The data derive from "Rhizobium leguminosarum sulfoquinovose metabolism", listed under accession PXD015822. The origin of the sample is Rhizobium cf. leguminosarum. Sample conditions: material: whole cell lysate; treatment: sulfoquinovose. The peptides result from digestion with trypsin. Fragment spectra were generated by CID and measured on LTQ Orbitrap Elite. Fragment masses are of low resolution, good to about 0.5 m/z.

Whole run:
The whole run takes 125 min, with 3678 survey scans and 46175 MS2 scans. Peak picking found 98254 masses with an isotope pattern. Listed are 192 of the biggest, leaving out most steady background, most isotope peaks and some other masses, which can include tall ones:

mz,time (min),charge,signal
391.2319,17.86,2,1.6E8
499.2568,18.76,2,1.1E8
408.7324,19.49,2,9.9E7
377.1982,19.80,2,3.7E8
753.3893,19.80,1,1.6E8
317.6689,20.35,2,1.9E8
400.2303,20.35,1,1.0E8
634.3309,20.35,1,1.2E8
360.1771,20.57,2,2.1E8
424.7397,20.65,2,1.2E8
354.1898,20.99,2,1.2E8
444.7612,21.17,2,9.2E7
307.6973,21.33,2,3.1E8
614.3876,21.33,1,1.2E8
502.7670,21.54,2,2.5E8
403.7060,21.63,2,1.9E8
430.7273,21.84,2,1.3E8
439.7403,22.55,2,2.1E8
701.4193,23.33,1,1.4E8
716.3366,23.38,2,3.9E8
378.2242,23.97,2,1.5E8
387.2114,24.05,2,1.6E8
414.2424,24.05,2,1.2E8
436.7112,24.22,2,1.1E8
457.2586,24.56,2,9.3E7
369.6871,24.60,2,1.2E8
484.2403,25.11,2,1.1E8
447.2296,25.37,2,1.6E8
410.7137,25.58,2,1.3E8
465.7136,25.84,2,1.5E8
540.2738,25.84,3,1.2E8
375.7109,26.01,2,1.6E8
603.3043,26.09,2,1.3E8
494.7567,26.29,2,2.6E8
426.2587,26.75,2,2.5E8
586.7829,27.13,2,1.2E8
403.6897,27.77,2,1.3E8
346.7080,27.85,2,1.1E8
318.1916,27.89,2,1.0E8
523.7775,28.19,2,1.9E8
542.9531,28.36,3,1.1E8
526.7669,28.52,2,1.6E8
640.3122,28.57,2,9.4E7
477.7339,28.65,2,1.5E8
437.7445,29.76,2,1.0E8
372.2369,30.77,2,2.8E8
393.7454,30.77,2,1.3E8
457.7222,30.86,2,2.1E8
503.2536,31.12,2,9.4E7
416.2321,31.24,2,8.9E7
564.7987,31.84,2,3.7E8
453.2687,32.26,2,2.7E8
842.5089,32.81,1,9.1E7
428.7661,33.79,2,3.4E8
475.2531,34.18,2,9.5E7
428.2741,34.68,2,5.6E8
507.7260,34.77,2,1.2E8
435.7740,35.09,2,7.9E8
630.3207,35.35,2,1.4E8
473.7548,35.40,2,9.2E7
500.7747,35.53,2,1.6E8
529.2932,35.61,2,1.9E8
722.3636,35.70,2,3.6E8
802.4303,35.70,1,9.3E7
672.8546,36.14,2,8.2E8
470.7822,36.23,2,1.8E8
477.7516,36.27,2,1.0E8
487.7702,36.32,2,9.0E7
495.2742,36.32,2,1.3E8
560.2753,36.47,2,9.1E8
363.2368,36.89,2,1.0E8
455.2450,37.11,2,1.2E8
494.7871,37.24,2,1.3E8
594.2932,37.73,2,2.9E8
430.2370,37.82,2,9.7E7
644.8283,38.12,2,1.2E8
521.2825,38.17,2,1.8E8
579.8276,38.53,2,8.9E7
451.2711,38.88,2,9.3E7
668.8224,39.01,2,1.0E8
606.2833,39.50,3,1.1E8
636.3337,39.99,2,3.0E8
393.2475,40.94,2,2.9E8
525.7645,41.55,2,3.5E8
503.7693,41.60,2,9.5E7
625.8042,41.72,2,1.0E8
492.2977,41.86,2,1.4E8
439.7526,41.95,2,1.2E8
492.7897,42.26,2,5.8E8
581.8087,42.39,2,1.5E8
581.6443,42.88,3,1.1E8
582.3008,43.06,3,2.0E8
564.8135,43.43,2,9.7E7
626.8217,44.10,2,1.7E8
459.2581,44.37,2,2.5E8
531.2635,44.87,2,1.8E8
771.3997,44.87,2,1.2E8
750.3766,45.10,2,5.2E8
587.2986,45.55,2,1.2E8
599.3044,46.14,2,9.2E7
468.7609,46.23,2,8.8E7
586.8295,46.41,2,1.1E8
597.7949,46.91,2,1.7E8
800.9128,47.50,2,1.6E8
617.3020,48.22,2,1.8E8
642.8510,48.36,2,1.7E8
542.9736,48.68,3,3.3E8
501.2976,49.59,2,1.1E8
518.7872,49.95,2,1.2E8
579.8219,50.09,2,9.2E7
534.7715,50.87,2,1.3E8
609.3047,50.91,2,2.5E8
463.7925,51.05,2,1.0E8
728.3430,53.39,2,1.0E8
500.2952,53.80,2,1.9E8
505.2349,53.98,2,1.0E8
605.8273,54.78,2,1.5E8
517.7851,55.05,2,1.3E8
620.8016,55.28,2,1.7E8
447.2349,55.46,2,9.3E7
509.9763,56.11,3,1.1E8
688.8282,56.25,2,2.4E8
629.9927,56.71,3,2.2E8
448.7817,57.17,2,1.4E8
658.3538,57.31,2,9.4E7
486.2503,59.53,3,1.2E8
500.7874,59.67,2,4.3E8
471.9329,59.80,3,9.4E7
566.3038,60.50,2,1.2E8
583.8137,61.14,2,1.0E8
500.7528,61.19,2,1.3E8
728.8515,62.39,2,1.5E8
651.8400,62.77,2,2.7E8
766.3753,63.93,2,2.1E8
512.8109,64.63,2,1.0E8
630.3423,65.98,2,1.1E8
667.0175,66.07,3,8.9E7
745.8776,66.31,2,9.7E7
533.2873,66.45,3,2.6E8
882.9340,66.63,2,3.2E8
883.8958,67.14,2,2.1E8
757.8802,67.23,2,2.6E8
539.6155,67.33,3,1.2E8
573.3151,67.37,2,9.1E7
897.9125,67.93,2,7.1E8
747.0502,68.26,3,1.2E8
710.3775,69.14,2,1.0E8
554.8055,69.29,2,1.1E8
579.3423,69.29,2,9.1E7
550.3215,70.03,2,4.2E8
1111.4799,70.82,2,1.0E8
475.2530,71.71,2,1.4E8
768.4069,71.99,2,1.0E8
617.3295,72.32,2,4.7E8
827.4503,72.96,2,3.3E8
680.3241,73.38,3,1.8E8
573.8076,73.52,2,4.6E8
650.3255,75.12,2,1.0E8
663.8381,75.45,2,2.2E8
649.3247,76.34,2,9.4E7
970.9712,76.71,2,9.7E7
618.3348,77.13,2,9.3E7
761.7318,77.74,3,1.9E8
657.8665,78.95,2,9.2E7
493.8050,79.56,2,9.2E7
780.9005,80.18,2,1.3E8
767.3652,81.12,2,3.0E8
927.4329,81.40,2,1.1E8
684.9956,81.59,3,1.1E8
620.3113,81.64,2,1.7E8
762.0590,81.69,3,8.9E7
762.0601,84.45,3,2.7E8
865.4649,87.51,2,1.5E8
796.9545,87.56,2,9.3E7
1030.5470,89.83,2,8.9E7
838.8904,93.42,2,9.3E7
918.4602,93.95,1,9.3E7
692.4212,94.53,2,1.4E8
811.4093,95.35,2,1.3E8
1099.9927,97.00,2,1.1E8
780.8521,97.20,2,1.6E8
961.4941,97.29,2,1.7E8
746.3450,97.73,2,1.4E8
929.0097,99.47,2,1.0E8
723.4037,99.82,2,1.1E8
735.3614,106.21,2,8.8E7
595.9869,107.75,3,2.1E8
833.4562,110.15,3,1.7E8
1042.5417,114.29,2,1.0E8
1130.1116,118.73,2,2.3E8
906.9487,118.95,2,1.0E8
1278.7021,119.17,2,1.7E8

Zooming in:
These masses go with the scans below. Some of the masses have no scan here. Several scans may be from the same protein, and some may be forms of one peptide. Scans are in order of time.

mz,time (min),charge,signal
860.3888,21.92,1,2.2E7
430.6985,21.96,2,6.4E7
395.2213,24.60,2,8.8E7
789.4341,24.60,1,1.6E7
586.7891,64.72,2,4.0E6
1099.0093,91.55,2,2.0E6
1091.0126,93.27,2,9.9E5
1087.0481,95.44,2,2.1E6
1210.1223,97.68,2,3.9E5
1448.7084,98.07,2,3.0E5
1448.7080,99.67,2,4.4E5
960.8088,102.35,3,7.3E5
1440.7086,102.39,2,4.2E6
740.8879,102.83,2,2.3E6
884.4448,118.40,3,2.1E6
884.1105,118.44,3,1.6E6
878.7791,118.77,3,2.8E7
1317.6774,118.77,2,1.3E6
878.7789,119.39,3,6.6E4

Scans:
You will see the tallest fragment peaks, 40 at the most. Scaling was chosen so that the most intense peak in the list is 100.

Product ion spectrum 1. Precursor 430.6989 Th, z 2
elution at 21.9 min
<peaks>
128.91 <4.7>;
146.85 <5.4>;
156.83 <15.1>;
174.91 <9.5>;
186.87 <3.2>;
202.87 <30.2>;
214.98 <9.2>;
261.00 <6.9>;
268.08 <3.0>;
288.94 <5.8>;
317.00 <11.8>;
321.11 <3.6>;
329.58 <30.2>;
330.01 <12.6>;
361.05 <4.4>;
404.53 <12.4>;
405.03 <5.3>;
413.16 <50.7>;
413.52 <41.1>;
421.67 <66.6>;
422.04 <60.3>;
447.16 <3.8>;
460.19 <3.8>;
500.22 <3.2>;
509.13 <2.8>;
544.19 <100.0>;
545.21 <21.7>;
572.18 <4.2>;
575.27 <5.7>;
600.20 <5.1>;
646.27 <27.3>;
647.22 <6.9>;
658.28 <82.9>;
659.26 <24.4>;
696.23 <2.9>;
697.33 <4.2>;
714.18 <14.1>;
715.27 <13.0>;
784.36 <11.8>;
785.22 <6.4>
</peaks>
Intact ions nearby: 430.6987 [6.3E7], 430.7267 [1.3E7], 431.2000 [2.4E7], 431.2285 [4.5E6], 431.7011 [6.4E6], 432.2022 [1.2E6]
Ion assignments: y2 +NK at 261.00; y3 +W at 447.16; y4 +P at 544.19; y5 +N at 658.28; y5++ at 329.58; b2 +SD at 202.87; b3 +N at 317.00; b5 +PW at 600.20; b6 +N at 714.18; b6-H2O at 696.23; a2 at 174.91; a3 at 288.94; a5 at 572.18; precursor-H2O++ at 421.67; y4 isotope at 545.21; y5 isotope at 659.26
Match: SDNPWNK
Certainty: very strong, 99%
Other candidates: n/a

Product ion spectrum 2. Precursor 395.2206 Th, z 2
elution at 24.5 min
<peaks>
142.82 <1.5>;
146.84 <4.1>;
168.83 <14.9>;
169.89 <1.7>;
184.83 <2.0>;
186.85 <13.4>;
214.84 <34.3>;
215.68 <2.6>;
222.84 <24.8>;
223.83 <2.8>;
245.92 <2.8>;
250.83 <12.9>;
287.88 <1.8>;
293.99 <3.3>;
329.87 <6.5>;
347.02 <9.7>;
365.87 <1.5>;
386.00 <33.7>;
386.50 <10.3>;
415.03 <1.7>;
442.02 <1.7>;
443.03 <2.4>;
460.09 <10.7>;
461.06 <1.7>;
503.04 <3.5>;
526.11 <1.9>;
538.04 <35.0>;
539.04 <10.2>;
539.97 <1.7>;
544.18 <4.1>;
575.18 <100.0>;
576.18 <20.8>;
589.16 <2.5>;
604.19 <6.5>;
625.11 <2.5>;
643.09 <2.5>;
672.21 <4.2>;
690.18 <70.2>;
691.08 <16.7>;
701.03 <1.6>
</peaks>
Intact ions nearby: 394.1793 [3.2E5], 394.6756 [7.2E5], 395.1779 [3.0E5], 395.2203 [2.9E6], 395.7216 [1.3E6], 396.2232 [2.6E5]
Ion assignments: y1 +K at 146.84; y2 +V at 245.92; y3 +T at 347.02; y4 +L at 460.09; y5 +D at 575.18; y6 +D at 690.18; b2 +VD at 214.84; b3 +D at 329.87; b4 +L at 443.03; b5 +T at 544.18; b6 +V at 643.09; y6-H2O at 672.21; b6-H2O at 625.11; a2 at 186.85; precursor-H2O++ at 386.00; y4 isotope at 461.06; y5 isotope at 576.18; y6 isotope at 691.08
Match: VDDLTVK
Certainty: very strong, 99%
Other candidates: n/a

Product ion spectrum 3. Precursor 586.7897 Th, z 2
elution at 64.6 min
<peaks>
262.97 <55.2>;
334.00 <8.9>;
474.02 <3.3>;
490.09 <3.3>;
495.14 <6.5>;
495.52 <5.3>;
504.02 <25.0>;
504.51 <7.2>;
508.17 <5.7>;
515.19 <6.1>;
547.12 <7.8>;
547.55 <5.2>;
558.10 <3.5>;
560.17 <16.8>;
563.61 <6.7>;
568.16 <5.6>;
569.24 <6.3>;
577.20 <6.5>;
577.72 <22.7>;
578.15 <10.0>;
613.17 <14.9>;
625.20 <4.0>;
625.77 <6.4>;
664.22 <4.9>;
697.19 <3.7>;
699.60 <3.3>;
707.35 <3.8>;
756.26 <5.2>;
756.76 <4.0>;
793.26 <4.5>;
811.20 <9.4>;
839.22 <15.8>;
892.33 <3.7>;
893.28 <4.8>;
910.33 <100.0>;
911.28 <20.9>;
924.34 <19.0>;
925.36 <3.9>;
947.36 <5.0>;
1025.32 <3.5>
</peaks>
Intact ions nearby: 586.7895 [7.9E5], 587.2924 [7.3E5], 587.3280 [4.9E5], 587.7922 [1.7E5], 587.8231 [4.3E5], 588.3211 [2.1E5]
Ion assignments: y2 +PF at 262.97; y3 +A at 334.00; y5 +PE at 560.17; y6 +H at 697.19; y7 +N at 811.20; y8 +L at 924.34; y9 +T at 1025.32; b5 at 613.17; b7 +PE at 839.22; b8 +A at 910.33; y7-H2O at 793.26; b8-H2O at 892.33; b8-NH3 at 893.28; b9++ or y9-H2O++ at 504.02; precursor-H2O++ at 577.72; b8 isotope at 911.28; y8 isotope at 925.36
Match: FTLNHPEAPF
Certainty: very strong, 99%
Other candidates: n/a

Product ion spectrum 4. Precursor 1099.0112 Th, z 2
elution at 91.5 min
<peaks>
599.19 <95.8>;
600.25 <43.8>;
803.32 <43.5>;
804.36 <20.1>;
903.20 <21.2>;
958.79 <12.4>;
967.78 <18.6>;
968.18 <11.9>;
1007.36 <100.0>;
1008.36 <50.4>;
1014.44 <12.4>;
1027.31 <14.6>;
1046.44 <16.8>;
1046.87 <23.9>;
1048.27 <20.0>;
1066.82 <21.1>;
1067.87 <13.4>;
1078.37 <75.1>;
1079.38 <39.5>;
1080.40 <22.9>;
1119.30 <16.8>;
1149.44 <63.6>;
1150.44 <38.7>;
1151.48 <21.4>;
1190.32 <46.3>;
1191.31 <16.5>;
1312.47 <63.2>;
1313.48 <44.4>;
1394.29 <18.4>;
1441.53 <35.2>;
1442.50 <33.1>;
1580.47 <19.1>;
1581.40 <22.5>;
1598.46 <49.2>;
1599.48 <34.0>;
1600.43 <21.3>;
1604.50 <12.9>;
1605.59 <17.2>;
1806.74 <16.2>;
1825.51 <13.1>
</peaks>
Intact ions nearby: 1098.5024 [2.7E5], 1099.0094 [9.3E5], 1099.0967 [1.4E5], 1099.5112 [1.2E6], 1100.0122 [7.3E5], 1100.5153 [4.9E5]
Ion assignments: y5 at 599.19; y7 +GF at 803.32; y9 +GM[+15.9949] at 1007.36; y10 +A at 1078.37; y11 +A at 1149.44; y12 +Y at 1312.47; y13 +E at 1441.53; y14 +Y at 1604.50; y17++ +GGS at 903.20; y18++ +E at 967.78; b9 at 1048.27; b10 +A at 1119.30; b11 +A at 1190.32; b13 +GM[+15.9949] at 1394.29; b15 +GF at 1598.46; y18-H2O++ at 958.79; b15-H2O at 1580.47; y5 isotope at 600.25; y7 isotope at 804.36; y9 isotope at 1008.36; y10 isotope at 1079.38; y11 isotope at 1150.44; b11 isotope at 1191.31; y12 isotope at 1313.48; y13 isotope at 1442.50; b15 isotope at 1599.48
Match: YVEGGSYEYAAGM[+15.9949]GFPELIK
Certainty: very strong, 99%
Other candidates: n/a

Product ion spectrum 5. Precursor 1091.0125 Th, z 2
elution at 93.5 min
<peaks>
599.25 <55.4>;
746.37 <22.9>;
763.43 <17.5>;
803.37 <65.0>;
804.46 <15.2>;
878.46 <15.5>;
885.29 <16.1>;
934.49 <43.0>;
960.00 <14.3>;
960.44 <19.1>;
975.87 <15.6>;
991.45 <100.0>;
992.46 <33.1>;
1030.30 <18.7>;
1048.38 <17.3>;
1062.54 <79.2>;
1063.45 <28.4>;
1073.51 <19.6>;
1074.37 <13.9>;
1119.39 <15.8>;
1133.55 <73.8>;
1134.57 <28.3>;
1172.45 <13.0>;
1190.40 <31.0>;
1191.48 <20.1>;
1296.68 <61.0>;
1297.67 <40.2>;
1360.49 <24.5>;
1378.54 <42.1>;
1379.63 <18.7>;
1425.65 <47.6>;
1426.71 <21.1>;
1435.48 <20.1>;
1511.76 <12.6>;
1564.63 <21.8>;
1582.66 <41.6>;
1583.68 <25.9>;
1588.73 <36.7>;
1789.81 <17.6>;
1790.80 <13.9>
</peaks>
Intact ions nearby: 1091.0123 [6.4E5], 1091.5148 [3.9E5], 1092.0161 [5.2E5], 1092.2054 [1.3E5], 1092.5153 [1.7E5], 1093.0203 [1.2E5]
Against scan 4, this peptide measures about 16.00 Da lighter. Recurring here: that scan's b9, b10, b11, y5 and y7. Moved by the same mass: that scan's b13 to 1378.54, b15 to 1582.66, y9 to 991.45, y10 to 1062.54, y11 to 1133.55.
Ion assignments: y5 at 599.25; y6 +F at 746.37; y7 +G at 803.37; y8 +M at 934.49; y9 +G at 991.45; y10 +A at 1062.54; y11 +A at 1133.55; y12 +Y at 1296.68; y13 +E at 1425.65; y14 +Y at 1588.73; y17 +GGS at 1789.81; y18++ +E at 960.44; b8 at 885.29; b9 +Y at 1048.38; b10 +A at 1119.39; b11 +A at 1190.40; b13 +GM at 1378.54; b14 +G at 1435.48; b15 +F at 1582.66; b9-H2O at 1030.30; b11-H2O at 1172.45; b13-H2O at 1360.49; b15-H2O at 1564.63; y7 isotope at 804.46; y9 isotope at 992.46; y10 isotope at 1063.45; y11 isotope at 1134.57; b11 isotope at 1191.48; y12 isotope at 1297.67; b13 isotope at 1379.63; y13 isotope at 1426.71; b15 isotope at 1583.68; y17 isotope at 1790.80
Match: YVEGGSYEYAAGMGFPELIK
Certainty: very strong, 99%
Other candidates: n/a

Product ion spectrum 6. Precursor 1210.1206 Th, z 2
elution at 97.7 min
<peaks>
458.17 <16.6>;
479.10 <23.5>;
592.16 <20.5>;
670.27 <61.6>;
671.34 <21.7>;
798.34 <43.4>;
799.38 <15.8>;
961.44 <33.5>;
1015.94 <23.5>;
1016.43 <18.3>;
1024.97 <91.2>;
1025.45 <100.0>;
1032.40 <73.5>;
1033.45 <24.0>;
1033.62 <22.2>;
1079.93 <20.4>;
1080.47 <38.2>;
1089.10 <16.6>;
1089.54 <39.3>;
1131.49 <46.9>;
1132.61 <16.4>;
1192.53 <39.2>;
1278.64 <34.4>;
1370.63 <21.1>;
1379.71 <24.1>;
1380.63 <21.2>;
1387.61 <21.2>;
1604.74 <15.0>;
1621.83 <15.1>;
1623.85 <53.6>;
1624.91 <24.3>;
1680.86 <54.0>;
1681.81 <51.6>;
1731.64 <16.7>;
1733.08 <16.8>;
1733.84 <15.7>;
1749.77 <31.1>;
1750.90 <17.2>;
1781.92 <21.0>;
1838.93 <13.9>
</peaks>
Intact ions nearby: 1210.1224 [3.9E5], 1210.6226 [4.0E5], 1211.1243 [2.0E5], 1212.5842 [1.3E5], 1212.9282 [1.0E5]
Ion assignments: y4 at 458.17; y6 +PD at 670.27; y7 +Q at 798.34; y8 +Y at 961.44; y9 +A at 1032.40; y10 +V at 1131.49; y11 +F at 1278.64; y12 +T at 1379.71; y14 +PF at 1623.85; y15 +G at 1680.86; y16 +T at 1781.92; y17 +G at 1838.93; y19++ +PL at 1025.45; y20++ +Q at 1089.54; b13 at 1387.61; b15 +AY at 1621.83; b16 +Q at 1749.77; y19-H2O++ at 1015.94; b13-NH3 at 1370.63; b15-NH3 at 1604.74; b16-H2O at 1731.64; y6 isotope at 671.34; y7 isotope at 799.38; y9 isotope at 1033.45; y10 isotope at 1132.61; y12 isotope at 1380.63; y14 isotope at 1624.91; y15 isotope at 1681.81; b16 isotope at 1750.90
Match: NQQPLGTGPFTFVAYQPDAVIR
Certainty: very strong, 99%
Other candidates: n/a

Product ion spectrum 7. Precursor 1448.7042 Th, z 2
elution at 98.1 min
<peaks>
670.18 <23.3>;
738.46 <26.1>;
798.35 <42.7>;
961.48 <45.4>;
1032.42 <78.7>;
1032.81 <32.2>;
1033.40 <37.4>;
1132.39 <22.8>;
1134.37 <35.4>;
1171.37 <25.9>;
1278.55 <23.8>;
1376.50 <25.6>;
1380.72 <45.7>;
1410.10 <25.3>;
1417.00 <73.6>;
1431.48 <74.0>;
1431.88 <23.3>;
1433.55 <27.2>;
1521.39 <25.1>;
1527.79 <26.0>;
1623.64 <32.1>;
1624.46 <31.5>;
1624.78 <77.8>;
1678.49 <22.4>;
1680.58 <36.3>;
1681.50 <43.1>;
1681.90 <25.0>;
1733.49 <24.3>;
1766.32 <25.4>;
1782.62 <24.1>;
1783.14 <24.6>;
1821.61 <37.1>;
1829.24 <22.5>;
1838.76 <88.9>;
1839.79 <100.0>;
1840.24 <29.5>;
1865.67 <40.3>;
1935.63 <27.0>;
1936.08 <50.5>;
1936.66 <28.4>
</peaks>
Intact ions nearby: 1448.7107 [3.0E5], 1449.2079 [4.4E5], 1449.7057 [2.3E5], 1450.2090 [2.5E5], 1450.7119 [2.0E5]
Relative to scan 6, this peptide measures about 477.17 Da heavier. The peaks in common include that scan's y6, y7, y8, y9, y11, y14, y15 and y17.
Ion assignments: y6 at 670.18; y7 +Q at 798.35; y8 +Y at 961.48; y9 +A at 1032.42; y11 +FV at 1278.55; y14 +PFT at 1623.64; y15 +G at 1680.58; y17 +GT at 1838.76; b18 at 1935.63; y14 isotope at 1624.46; y15 isotope at 1681.50; y17 isotope at 1839.79
Match: M[+15.9949]AQMNQQPLGTGPFTFVAYQPDAVIR
Certainty: moderate, 75%
Other candidates: MAQM[+15.9949]NQQPLGTGPFTFVAYQPDAVIR - very weak, 15%

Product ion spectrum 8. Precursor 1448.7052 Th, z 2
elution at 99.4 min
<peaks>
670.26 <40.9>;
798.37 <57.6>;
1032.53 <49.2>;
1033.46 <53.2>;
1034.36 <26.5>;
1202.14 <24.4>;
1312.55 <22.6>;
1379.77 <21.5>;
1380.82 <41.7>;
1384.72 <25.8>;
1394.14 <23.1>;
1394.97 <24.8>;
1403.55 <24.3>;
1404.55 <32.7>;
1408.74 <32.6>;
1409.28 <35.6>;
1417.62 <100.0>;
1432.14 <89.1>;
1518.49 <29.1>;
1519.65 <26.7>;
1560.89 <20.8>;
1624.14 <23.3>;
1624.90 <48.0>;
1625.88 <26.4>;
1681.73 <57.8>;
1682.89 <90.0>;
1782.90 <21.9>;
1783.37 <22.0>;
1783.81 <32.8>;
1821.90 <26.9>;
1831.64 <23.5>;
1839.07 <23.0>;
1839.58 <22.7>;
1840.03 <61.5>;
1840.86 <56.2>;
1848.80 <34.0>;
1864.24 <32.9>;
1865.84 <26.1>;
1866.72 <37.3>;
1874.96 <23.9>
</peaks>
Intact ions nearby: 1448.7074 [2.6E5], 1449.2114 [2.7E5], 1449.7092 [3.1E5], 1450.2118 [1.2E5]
Relative to scan 6, this peptide measures about 477.17 Da heavier. Recurring here: that scan's y6, y7, y9, y12 and y17.
Ion assignments: y6 at 670.26; y7 +Q at 798.37; y9 +AY at 1032.53; y12 +TFV at 1379.77; y17 at 1839.07; y17-NH3 at 1821.90
Match: M[+15.9949]AQMNQQPLGTGPFTFVAYQPDAVIR
Certainty: weak, 55%
Other candidates: MAQM[+15.9949]NQQPLGTGPFTFVAYQPDAVIR - very weak, 5%; something unlisted - weak, 40%

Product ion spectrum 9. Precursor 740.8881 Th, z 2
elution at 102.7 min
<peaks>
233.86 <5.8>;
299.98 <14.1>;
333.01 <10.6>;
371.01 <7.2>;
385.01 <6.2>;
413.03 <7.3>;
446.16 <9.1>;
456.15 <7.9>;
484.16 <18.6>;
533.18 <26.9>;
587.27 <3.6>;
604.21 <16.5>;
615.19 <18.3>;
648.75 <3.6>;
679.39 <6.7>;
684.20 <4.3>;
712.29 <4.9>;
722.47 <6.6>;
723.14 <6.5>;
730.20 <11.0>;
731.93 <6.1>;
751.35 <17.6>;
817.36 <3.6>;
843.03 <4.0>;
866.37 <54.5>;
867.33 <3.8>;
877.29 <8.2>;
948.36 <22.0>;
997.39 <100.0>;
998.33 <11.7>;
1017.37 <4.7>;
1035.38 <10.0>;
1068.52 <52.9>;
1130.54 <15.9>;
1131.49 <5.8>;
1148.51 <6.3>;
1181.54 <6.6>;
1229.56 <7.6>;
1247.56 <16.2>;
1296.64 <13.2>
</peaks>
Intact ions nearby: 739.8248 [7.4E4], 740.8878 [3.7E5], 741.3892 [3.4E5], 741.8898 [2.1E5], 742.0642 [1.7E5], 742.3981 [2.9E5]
Ion assignments: y3 +VSK at 333.01; y4 +I at 446.16; y5 +S at 533.18; y6 +A at 604.21; y7 +F at 751.35; y8 +D at 866.37; y9 +M at 997.39; y10 +A at 1068.52; y11 +L at 1181.54; y12 +D at 1296.64; y12++ at 648.75; y13++ +A at 684.20; b3 +LAD at 299.98; b4 +L at 413.03; b5 +A at 484.16; b6 +M at 615.19; b7 +D at 730.20; b8 +F at 877.29; b9 +A at 948.36; b10 +S at 1035.38; b11 +I at 1148.51; b12 +V at 1247.56; b7-H2O at 712.29; b10-H2O at 1017.37; b11-H2O at 1130.54; b12-H2O at 1229.56; a4 at 385.01; a5 at 456.15; precursor-H2O++ at 731.93; y8 isotope at 867.33; y9 isotope at 998.33; b11-H2O isotope at 1131.49
Match: LADLAMDFASIVSK
Certainty: very strong, 99%
Other candidates: n/a

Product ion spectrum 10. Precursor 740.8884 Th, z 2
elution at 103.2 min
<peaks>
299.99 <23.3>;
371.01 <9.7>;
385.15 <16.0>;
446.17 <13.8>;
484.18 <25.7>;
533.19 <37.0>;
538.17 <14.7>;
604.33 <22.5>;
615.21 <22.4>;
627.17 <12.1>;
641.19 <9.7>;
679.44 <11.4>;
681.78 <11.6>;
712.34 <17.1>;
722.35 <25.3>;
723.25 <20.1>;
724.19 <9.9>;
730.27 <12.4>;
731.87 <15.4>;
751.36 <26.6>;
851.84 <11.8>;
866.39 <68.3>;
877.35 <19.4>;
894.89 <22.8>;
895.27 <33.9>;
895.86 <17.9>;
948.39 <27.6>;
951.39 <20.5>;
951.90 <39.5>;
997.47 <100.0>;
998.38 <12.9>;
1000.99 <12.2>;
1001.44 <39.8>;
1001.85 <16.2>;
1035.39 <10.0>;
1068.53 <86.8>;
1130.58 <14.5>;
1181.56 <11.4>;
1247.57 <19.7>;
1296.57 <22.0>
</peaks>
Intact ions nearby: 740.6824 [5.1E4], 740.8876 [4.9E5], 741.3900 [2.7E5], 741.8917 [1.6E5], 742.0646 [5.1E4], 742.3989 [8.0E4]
The same precursor as scan 9. Recurring here: that scan's y5, y6, y7, y8, y9, y10, y11 and y12.
Ion assignments: y4 at 446.17; y5 +S at 533.19; y6 +A at 604.33; y7 +F at 751.36; y8 +D at 866.39; y9 +M at 997.47; y10 +A at 1068.53; y11 +L at 1181.56; y12 +D at 1296.57; b3 +LAD at 299.99; b5 +LA at 484.18; b6 +M at 615.21; b7 +D at 730.27; b8 +F at 877.35; b9 +A at 948.39; b10 +S at 1035.39; b12 +IV at 1247.57; b7-H2O at 712.34; b11-H2O at 1130.58; a4 at 385.15; precursor-H2O++ at 731.87; y9 isotope at 998.38
Match: LADLAMDFASIVSK
Certainty: very strong, 99%
Other candidates: n/a

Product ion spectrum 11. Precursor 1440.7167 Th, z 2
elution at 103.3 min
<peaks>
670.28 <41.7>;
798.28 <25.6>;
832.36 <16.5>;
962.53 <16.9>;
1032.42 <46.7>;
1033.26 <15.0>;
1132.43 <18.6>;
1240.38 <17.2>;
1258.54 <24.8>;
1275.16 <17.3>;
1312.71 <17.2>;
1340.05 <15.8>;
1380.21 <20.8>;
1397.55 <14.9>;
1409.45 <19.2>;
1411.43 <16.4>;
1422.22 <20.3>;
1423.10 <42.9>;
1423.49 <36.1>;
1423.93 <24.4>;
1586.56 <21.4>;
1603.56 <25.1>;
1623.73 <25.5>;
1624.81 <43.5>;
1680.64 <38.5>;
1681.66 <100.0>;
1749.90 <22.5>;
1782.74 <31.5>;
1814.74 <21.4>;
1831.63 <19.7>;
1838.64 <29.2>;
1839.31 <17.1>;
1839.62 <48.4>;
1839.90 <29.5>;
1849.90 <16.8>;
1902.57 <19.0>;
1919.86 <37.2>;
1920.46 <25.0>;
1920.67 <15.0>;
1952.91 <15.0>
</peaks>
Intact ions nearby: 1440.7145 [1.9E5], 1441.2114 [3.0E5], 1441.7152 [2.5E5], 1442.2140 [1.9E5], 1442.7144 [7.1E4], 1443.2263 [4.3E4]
Compared with scan 6, this peptide measures about 461.19 Da heavier. Recurring here: scan 6's y6, y7, y9, y14, y15 and y17.
Ion assignments: y6 at 670.28; y7 +Q at 798.28; y9 +AY at 1032.42; y14 at 1623.73; y15 +G at 1680.64; y17 +GT at 1838.64; y24++ at 1340.05; b7 at 832.36; b16 at 1749.90; b18 +VA at 1919.86; b12-NH3 at 1240.38; b17-NH3 at 1831.63; y9 isotope at 1033.26
Match: MAQMNQQPLGTGPFTFVAYQPDAVIR
Certainty: strong, 90%
Other candidates: n/a

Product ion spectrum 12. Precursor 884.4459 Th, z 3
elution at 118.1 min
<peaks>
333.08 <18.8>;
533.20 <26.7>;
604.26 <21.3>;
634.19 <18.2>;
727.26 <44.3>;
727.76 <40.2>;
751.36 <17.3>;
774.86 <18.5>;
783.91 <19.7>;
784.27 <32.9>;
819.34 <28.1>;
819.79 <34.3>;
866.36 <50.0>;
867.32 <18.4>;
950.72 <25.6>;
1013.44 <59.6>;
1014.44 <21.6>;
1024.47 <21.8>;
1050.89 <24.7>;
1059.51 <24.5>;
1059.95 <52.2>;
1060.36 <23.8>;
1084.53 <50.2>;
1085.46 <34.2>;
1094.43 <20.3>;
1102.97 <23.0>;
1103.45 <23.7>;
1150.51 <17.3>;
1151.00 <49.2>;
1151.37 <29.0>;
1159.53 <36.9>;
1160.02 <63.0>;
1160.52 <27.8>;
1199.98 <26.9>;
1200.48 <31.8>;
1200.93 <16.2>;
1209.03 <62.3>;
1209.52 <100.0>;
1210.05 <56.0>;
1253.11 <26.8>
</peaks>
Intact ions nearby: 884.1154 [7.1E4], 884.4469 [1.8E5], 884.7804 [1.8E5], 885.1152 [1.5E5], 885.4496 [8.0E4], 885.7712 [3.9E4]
Ion assignments: y3 +VSK at 333.08; y5 +SI at 533.20; y6 +A at 604.26; y7 +F at 751.36; y8 +D at 866.36; y9 +M[+15.9949] at 1013.44; y10 +A at 1084.53; b11++ at 634.19; b13++ +AD at 727.26; b14++ +L at 784.27; b15++ +A at 819.79; b17++ +M[+15.9949]D at 950.72; b18++ +F at 1024.47; b19++ +A at 1059.95; b20++ +S at 1103.45; b21++ +I at 1160.02; b22++ +V at 1209.52; b23++ +S at 1253.11; b14-H2O++ at 774.86; b21-H2O++ at 1150.51; b22-H2O++ at 1199.98; b19-NH3++ or b19-H2O++ at 1050.89; b20-NH3++ or b20-H2O++ at 1094.43; y8 isotope at 867.32; y9 isotope at 1014.44; y10 isotope at 1085.46
Match: FTLNHPEAPFLADLAM[+15.9949]DFASIVSK selected as M+1
Certainty: very strong, 98%
Other candidates: n/a

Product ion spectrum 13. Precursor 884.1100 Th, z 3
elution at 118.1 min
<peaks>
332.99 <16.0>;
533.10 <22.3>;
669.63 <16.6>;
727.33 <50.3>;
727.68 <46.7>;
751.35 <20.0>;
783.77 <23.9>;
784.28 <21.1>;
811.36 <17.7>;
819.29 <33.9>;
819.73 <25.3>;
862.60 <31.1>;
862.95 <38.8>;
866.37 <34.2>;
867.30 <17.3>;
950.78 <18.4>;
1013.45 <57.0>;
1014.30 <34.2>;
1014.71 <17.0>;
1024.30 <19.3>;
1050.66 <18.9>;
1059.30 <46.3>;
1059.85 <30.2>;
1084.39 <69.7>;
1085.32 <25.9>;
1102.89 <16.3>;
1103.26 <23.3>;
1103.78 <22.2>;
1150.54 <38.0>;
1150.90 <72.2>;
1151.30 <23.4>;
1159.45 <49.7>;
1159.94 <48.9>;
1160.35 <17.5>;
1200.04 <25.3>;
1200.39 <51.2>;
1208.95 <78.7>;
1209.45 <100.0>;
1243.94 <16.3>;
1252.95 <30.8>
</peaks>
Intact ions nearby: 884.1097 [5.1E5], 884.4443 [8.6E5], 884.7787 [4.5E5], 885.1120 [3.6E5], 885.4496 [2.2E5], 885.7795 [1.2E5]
Relative to scan 10, the neutral mass is about 1169.55 Da heavier. Recurring here: that scan's y5, y7 and y8.
Ion assignments: y3 +VSK at 332.99; y5 +SI at 533.10; y7 +FA at 751.35; y8 +D at 866.37; y9 +M[+15.9949] at 1013.45; y10 +A at 1084.39; b12++ at 669.63; b13++ +D at 727.33; b14++ +L at 783.77; b15++ +A at 819.29; b17++ +M[+15.9949]D at 950.78; b18++ +F at 1024.30; b19++ +A at 1059.30; b20++ +S at 1103.26; b21++ +I at 1159.45; b22++ +V at 1209.45; b23++ +S at 1252.95; b19-H2O++ at 1050.66; b21-H2O++ at 1150.54; b22-H2O++ at 1200.04; y8 isotope at 867.30; y9 isotope at 1014.30; y10 isotope at 1085.32
Match: FTLNHPEAPFLADLAM[+15.9949]DFASIVSK
Certainty: very strong, 99%
Other candidates: n/a

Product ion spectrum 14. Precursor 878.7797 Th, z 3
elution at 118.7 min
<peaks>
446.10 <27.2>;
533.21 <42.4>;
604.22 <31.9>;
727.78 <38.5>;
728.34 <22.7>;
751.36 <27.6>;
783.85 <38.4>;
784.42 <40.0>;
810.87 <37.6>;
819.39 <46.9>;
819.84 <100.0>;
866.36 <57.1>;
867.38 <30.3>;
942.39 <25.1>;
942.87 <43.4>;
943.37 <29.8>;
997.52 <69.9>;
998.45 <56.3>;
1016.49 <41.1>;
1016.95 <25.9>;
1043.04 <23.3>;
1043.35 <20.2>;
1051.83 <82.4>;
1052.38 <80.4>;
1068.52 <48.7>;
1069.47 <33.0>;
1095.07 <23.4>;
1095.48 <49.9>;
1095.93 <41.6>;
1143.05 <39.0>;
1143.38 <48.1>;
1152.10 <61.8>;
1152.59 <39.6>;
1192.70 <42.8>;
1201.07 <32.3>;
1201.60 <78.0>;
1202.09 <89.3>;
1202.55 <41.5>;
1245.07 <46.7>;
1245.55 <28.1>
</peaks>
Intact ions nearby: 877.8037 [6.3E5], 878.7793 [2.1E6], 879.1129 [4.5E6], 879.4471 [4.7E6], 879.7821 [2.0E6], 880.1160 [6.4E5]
Compared with scan 13, the neutral mass is about 15.99 Da lighter. Recurring here: that scan's b13++, b14++, y5, y7 and y8. Moved by the same mass, divided by the ion's charge: that scan's b17++ to 942.87, b20++ to 1095.48, b22++ to 1201.07, b23++ to 1245.07, y9 to 997.52.
Ion assignments: y4 at 446.10; y5 +S at 533.21; y6 +A at 604.22; y7 +F at 751.36; y8 +D at 866.36; y9 +M at 997.52; y10 +A at 1068.52; b13++ at 727.78; b14++ +L at 783.85; b15++ +A at 819.84; b17++ +MD at 942.87; b19++ +FA at 1051.83; b20++ +S at 1095.48; b22++ +IV at 1201.07; b23++ +S at 1245.07; y8 isotope at 867.38; y9 isotope at 998.45; y10 isotope at 1069.47
Match: FTLNHPEAPFLADLAMDFASIVSK
Certainty: strong, 90%
Other candidates: n/a

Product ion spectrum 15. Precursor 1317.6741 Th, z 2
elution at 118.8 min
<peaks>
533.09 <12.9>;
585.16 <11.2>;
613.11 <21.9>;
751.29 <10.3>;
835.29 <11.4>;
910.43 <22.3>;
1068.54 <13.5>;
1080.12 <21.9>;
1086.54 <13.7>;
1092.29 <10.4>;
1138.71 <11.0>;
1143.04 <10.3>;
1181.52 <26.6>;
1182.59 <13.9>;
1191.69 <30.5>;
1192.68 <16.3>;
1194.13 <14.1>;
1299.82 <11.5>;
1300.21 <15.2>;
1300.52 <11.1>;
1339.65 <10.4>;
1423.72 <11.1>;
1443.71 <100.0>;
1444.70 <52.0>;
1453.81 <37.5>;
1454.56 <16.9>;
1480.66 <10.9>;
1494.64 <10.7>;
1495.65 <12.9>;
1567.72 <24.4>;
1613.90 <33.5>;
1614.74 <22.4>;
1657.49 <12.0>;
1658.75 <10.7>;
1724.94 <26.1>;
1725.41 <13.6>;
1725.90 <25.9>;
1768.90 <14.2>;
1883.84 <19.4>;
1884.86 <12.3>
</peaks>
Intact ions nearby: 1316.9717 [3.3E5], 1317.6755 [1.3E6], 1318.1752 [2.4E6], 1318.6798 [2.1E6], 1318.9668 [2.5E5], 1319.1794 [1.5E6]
Same neutral mass as scan 14, in a different charge state and at about the same time. Recurring here: scan 14's y5, y7 and y10.
Ion assignments: y5 at 533.09; y7 +FA at 751.29; y10 +AMD at 1068.54; y11 +L at 1181.52; y14 +LAD at 1480.66; y16 +PF at 1724.94; y20++ at 1080.12; b5 at 613.11; b8 +PEA at 910.43; b13 at 1453.81; b16 +LAM at 1768.90; b17 +D at 1883.84; a5 at 585.16; y11 isotope at 1182.59; b17 isotope at 1884.86
Match: FTLNHPEAPFLADLAMDFASIVSK
Certainty: strong, 90%
Other candidates: n/a

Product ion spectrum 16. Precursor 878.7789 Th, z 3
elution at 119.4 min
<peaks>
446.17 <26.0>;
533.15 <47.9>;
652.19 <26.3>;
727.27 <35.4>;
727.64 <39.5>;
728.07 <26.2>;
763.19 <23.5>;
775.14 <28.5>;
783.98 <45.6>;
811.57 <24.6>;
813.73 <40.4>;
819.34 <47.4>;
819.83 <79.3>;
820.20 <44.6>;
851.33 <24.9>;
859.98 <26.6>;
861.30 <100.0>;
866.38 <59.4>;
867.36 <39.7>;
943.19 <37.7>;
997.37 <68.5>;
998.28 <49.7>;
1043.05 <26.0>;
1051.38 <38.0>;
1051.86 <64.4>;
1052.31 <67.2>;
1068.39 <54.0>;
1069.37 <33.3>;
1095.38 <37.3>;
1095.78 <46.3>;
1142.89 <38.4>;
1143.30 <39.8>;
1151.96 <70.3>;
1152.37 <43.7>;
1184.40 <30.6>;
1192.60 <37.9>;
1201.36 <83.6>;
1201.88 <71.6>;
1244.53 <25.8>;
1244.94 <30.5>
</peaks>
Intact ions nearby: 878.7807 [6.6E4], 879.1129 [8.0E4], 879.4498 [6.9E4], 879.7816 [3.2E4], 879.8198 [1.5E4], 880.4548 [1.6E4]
The same precursor as scan 14. Shared peaks include scan 14's b20++, b22++, b23++, y4, y5, y8, y9 and y10.
Ion assignments: y4 at 446.17; y5 +S at 533.15; y8 +DFA at 866.38; y9 +M at 997.37; y10 +A at 1068.39; b13++ at 727.64; b14++ +L at 783.98; b15++ +A at 819.83; b19++ at 1051.86; b20++ +S at 1095.38; b21++ +I at 1151.96; b22++ +V at 1201.36; b23++ +S at 1244.94; b14-H2O++ or b14-NH3++ at 775.14; y8 isotope at 867.36; y9 isotope at 998.28; y10 isotope at 1069.37
Match: FTLNHPEAPFLADLAMDFASIVSK
Certainty: strong, 90%
Other candidates: n/a

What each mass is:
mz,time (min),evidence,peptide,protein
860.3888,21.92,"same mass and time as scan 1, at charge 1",SDNPWNK,ABC transporter substrate-binding protein (A0A7Y2RB59)
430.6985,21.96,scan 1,SDNPWNK,ABC transporter substrate-binding protein (A0A7Y2RB59)
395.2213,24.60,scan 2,VDDLTVK,ABC transporter substrate-binding protein (A0A7Y2RB59)
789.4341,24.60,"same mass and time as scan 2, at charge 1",VDDLTVK,ABC transporter substrate-binding protein (A0A7Y2RB59)
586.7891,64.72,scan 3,FTLNHPEAPF,ABC transporter substrate-binding protein (A0A7Y2RB59)
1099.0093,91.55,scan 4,YVEGGSYEYAAGM[+15.9949]GFPELIK,ABC transporter substrate-binding protein (A0A7Y2RB59)
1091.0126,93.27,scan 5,YVEGGSYEYAAGMGFPELIK,ABC transporter substrate-binding protein (A0A7Y2RB59)
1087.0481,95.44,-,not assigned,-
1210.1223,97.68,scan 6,NQQPLGTGPFTFVAYQPDAVIR,ABC transporter substrate-binding protein (A0A7Y2RB59)
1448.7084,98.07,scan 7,M[+15.9949]AQMNQQPLGTGPFTFVAYQPDAVIR (site uncertain),ABC transporter substrate-binding protein (A0A7Y2RB59)
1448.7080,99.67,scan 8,M[+15.9949]AQMNQQPLGTGPFTFVAYQPDAVIR (uncertain),"ABC transporter substrate-binding protein (A0A7Y2RB59), if the peptide is right"
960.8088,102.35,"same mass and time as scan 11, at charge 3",MAQMNQQPLGTGPFTFVAYQPDAVIR,ABC transporter substrate-binding protein (A0A7Y2RB59)
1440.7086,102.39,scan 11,MAQMNQQPLGTGPFTFVAYQPDAVIR,ABC transporter substrate-binding protein (A0A7Y2RB59)
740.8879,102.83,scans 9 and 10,LADLAMDFASIVSK,ABC transporter substrate-binding protein (A0A7Y2RB59)
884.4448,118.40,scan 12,FTLNHPEAPFLADLAM[+15.9949]DFASIVSK selected as M+1,ABC transporter substrate-binding protein (A0A7Y2RB59)
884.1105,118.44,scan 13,FTLNHPEAPFLADLAM[+15.9949]DFASIVSK,ABC transporter substrate-binding protein (A0A7Y2RB59)
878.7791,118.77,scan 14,FTLNHPEAPFLADLAMDFASIVSK,ABC transporter substrate-binding protein (A0A7Y2RB59)
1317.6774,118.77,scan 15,FTLNHPEAPFLADLAMDFASIVSK,ABC transporter substrate-binding protein (A0A7Y2RB59)
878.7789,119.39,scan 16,FTLNHPEAPFLADLAMDFASIVSK,ABC transporter substrate-binding protein (A0A7Y2RB59)

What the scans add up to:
- Scans 1, 2, 3, 4, 5, 6, 7, 9, 10, 11, 12, 13, 14, 15 and 16: 8 peptides of ABC transporter substrate-binding protein (HLI17_30835, A0A7Y2RB59, Rhizobium laguerreae). These scans cover residues 123-149, 154-184 and 196-221 of its 531 residues. Scan 8 may belong here too.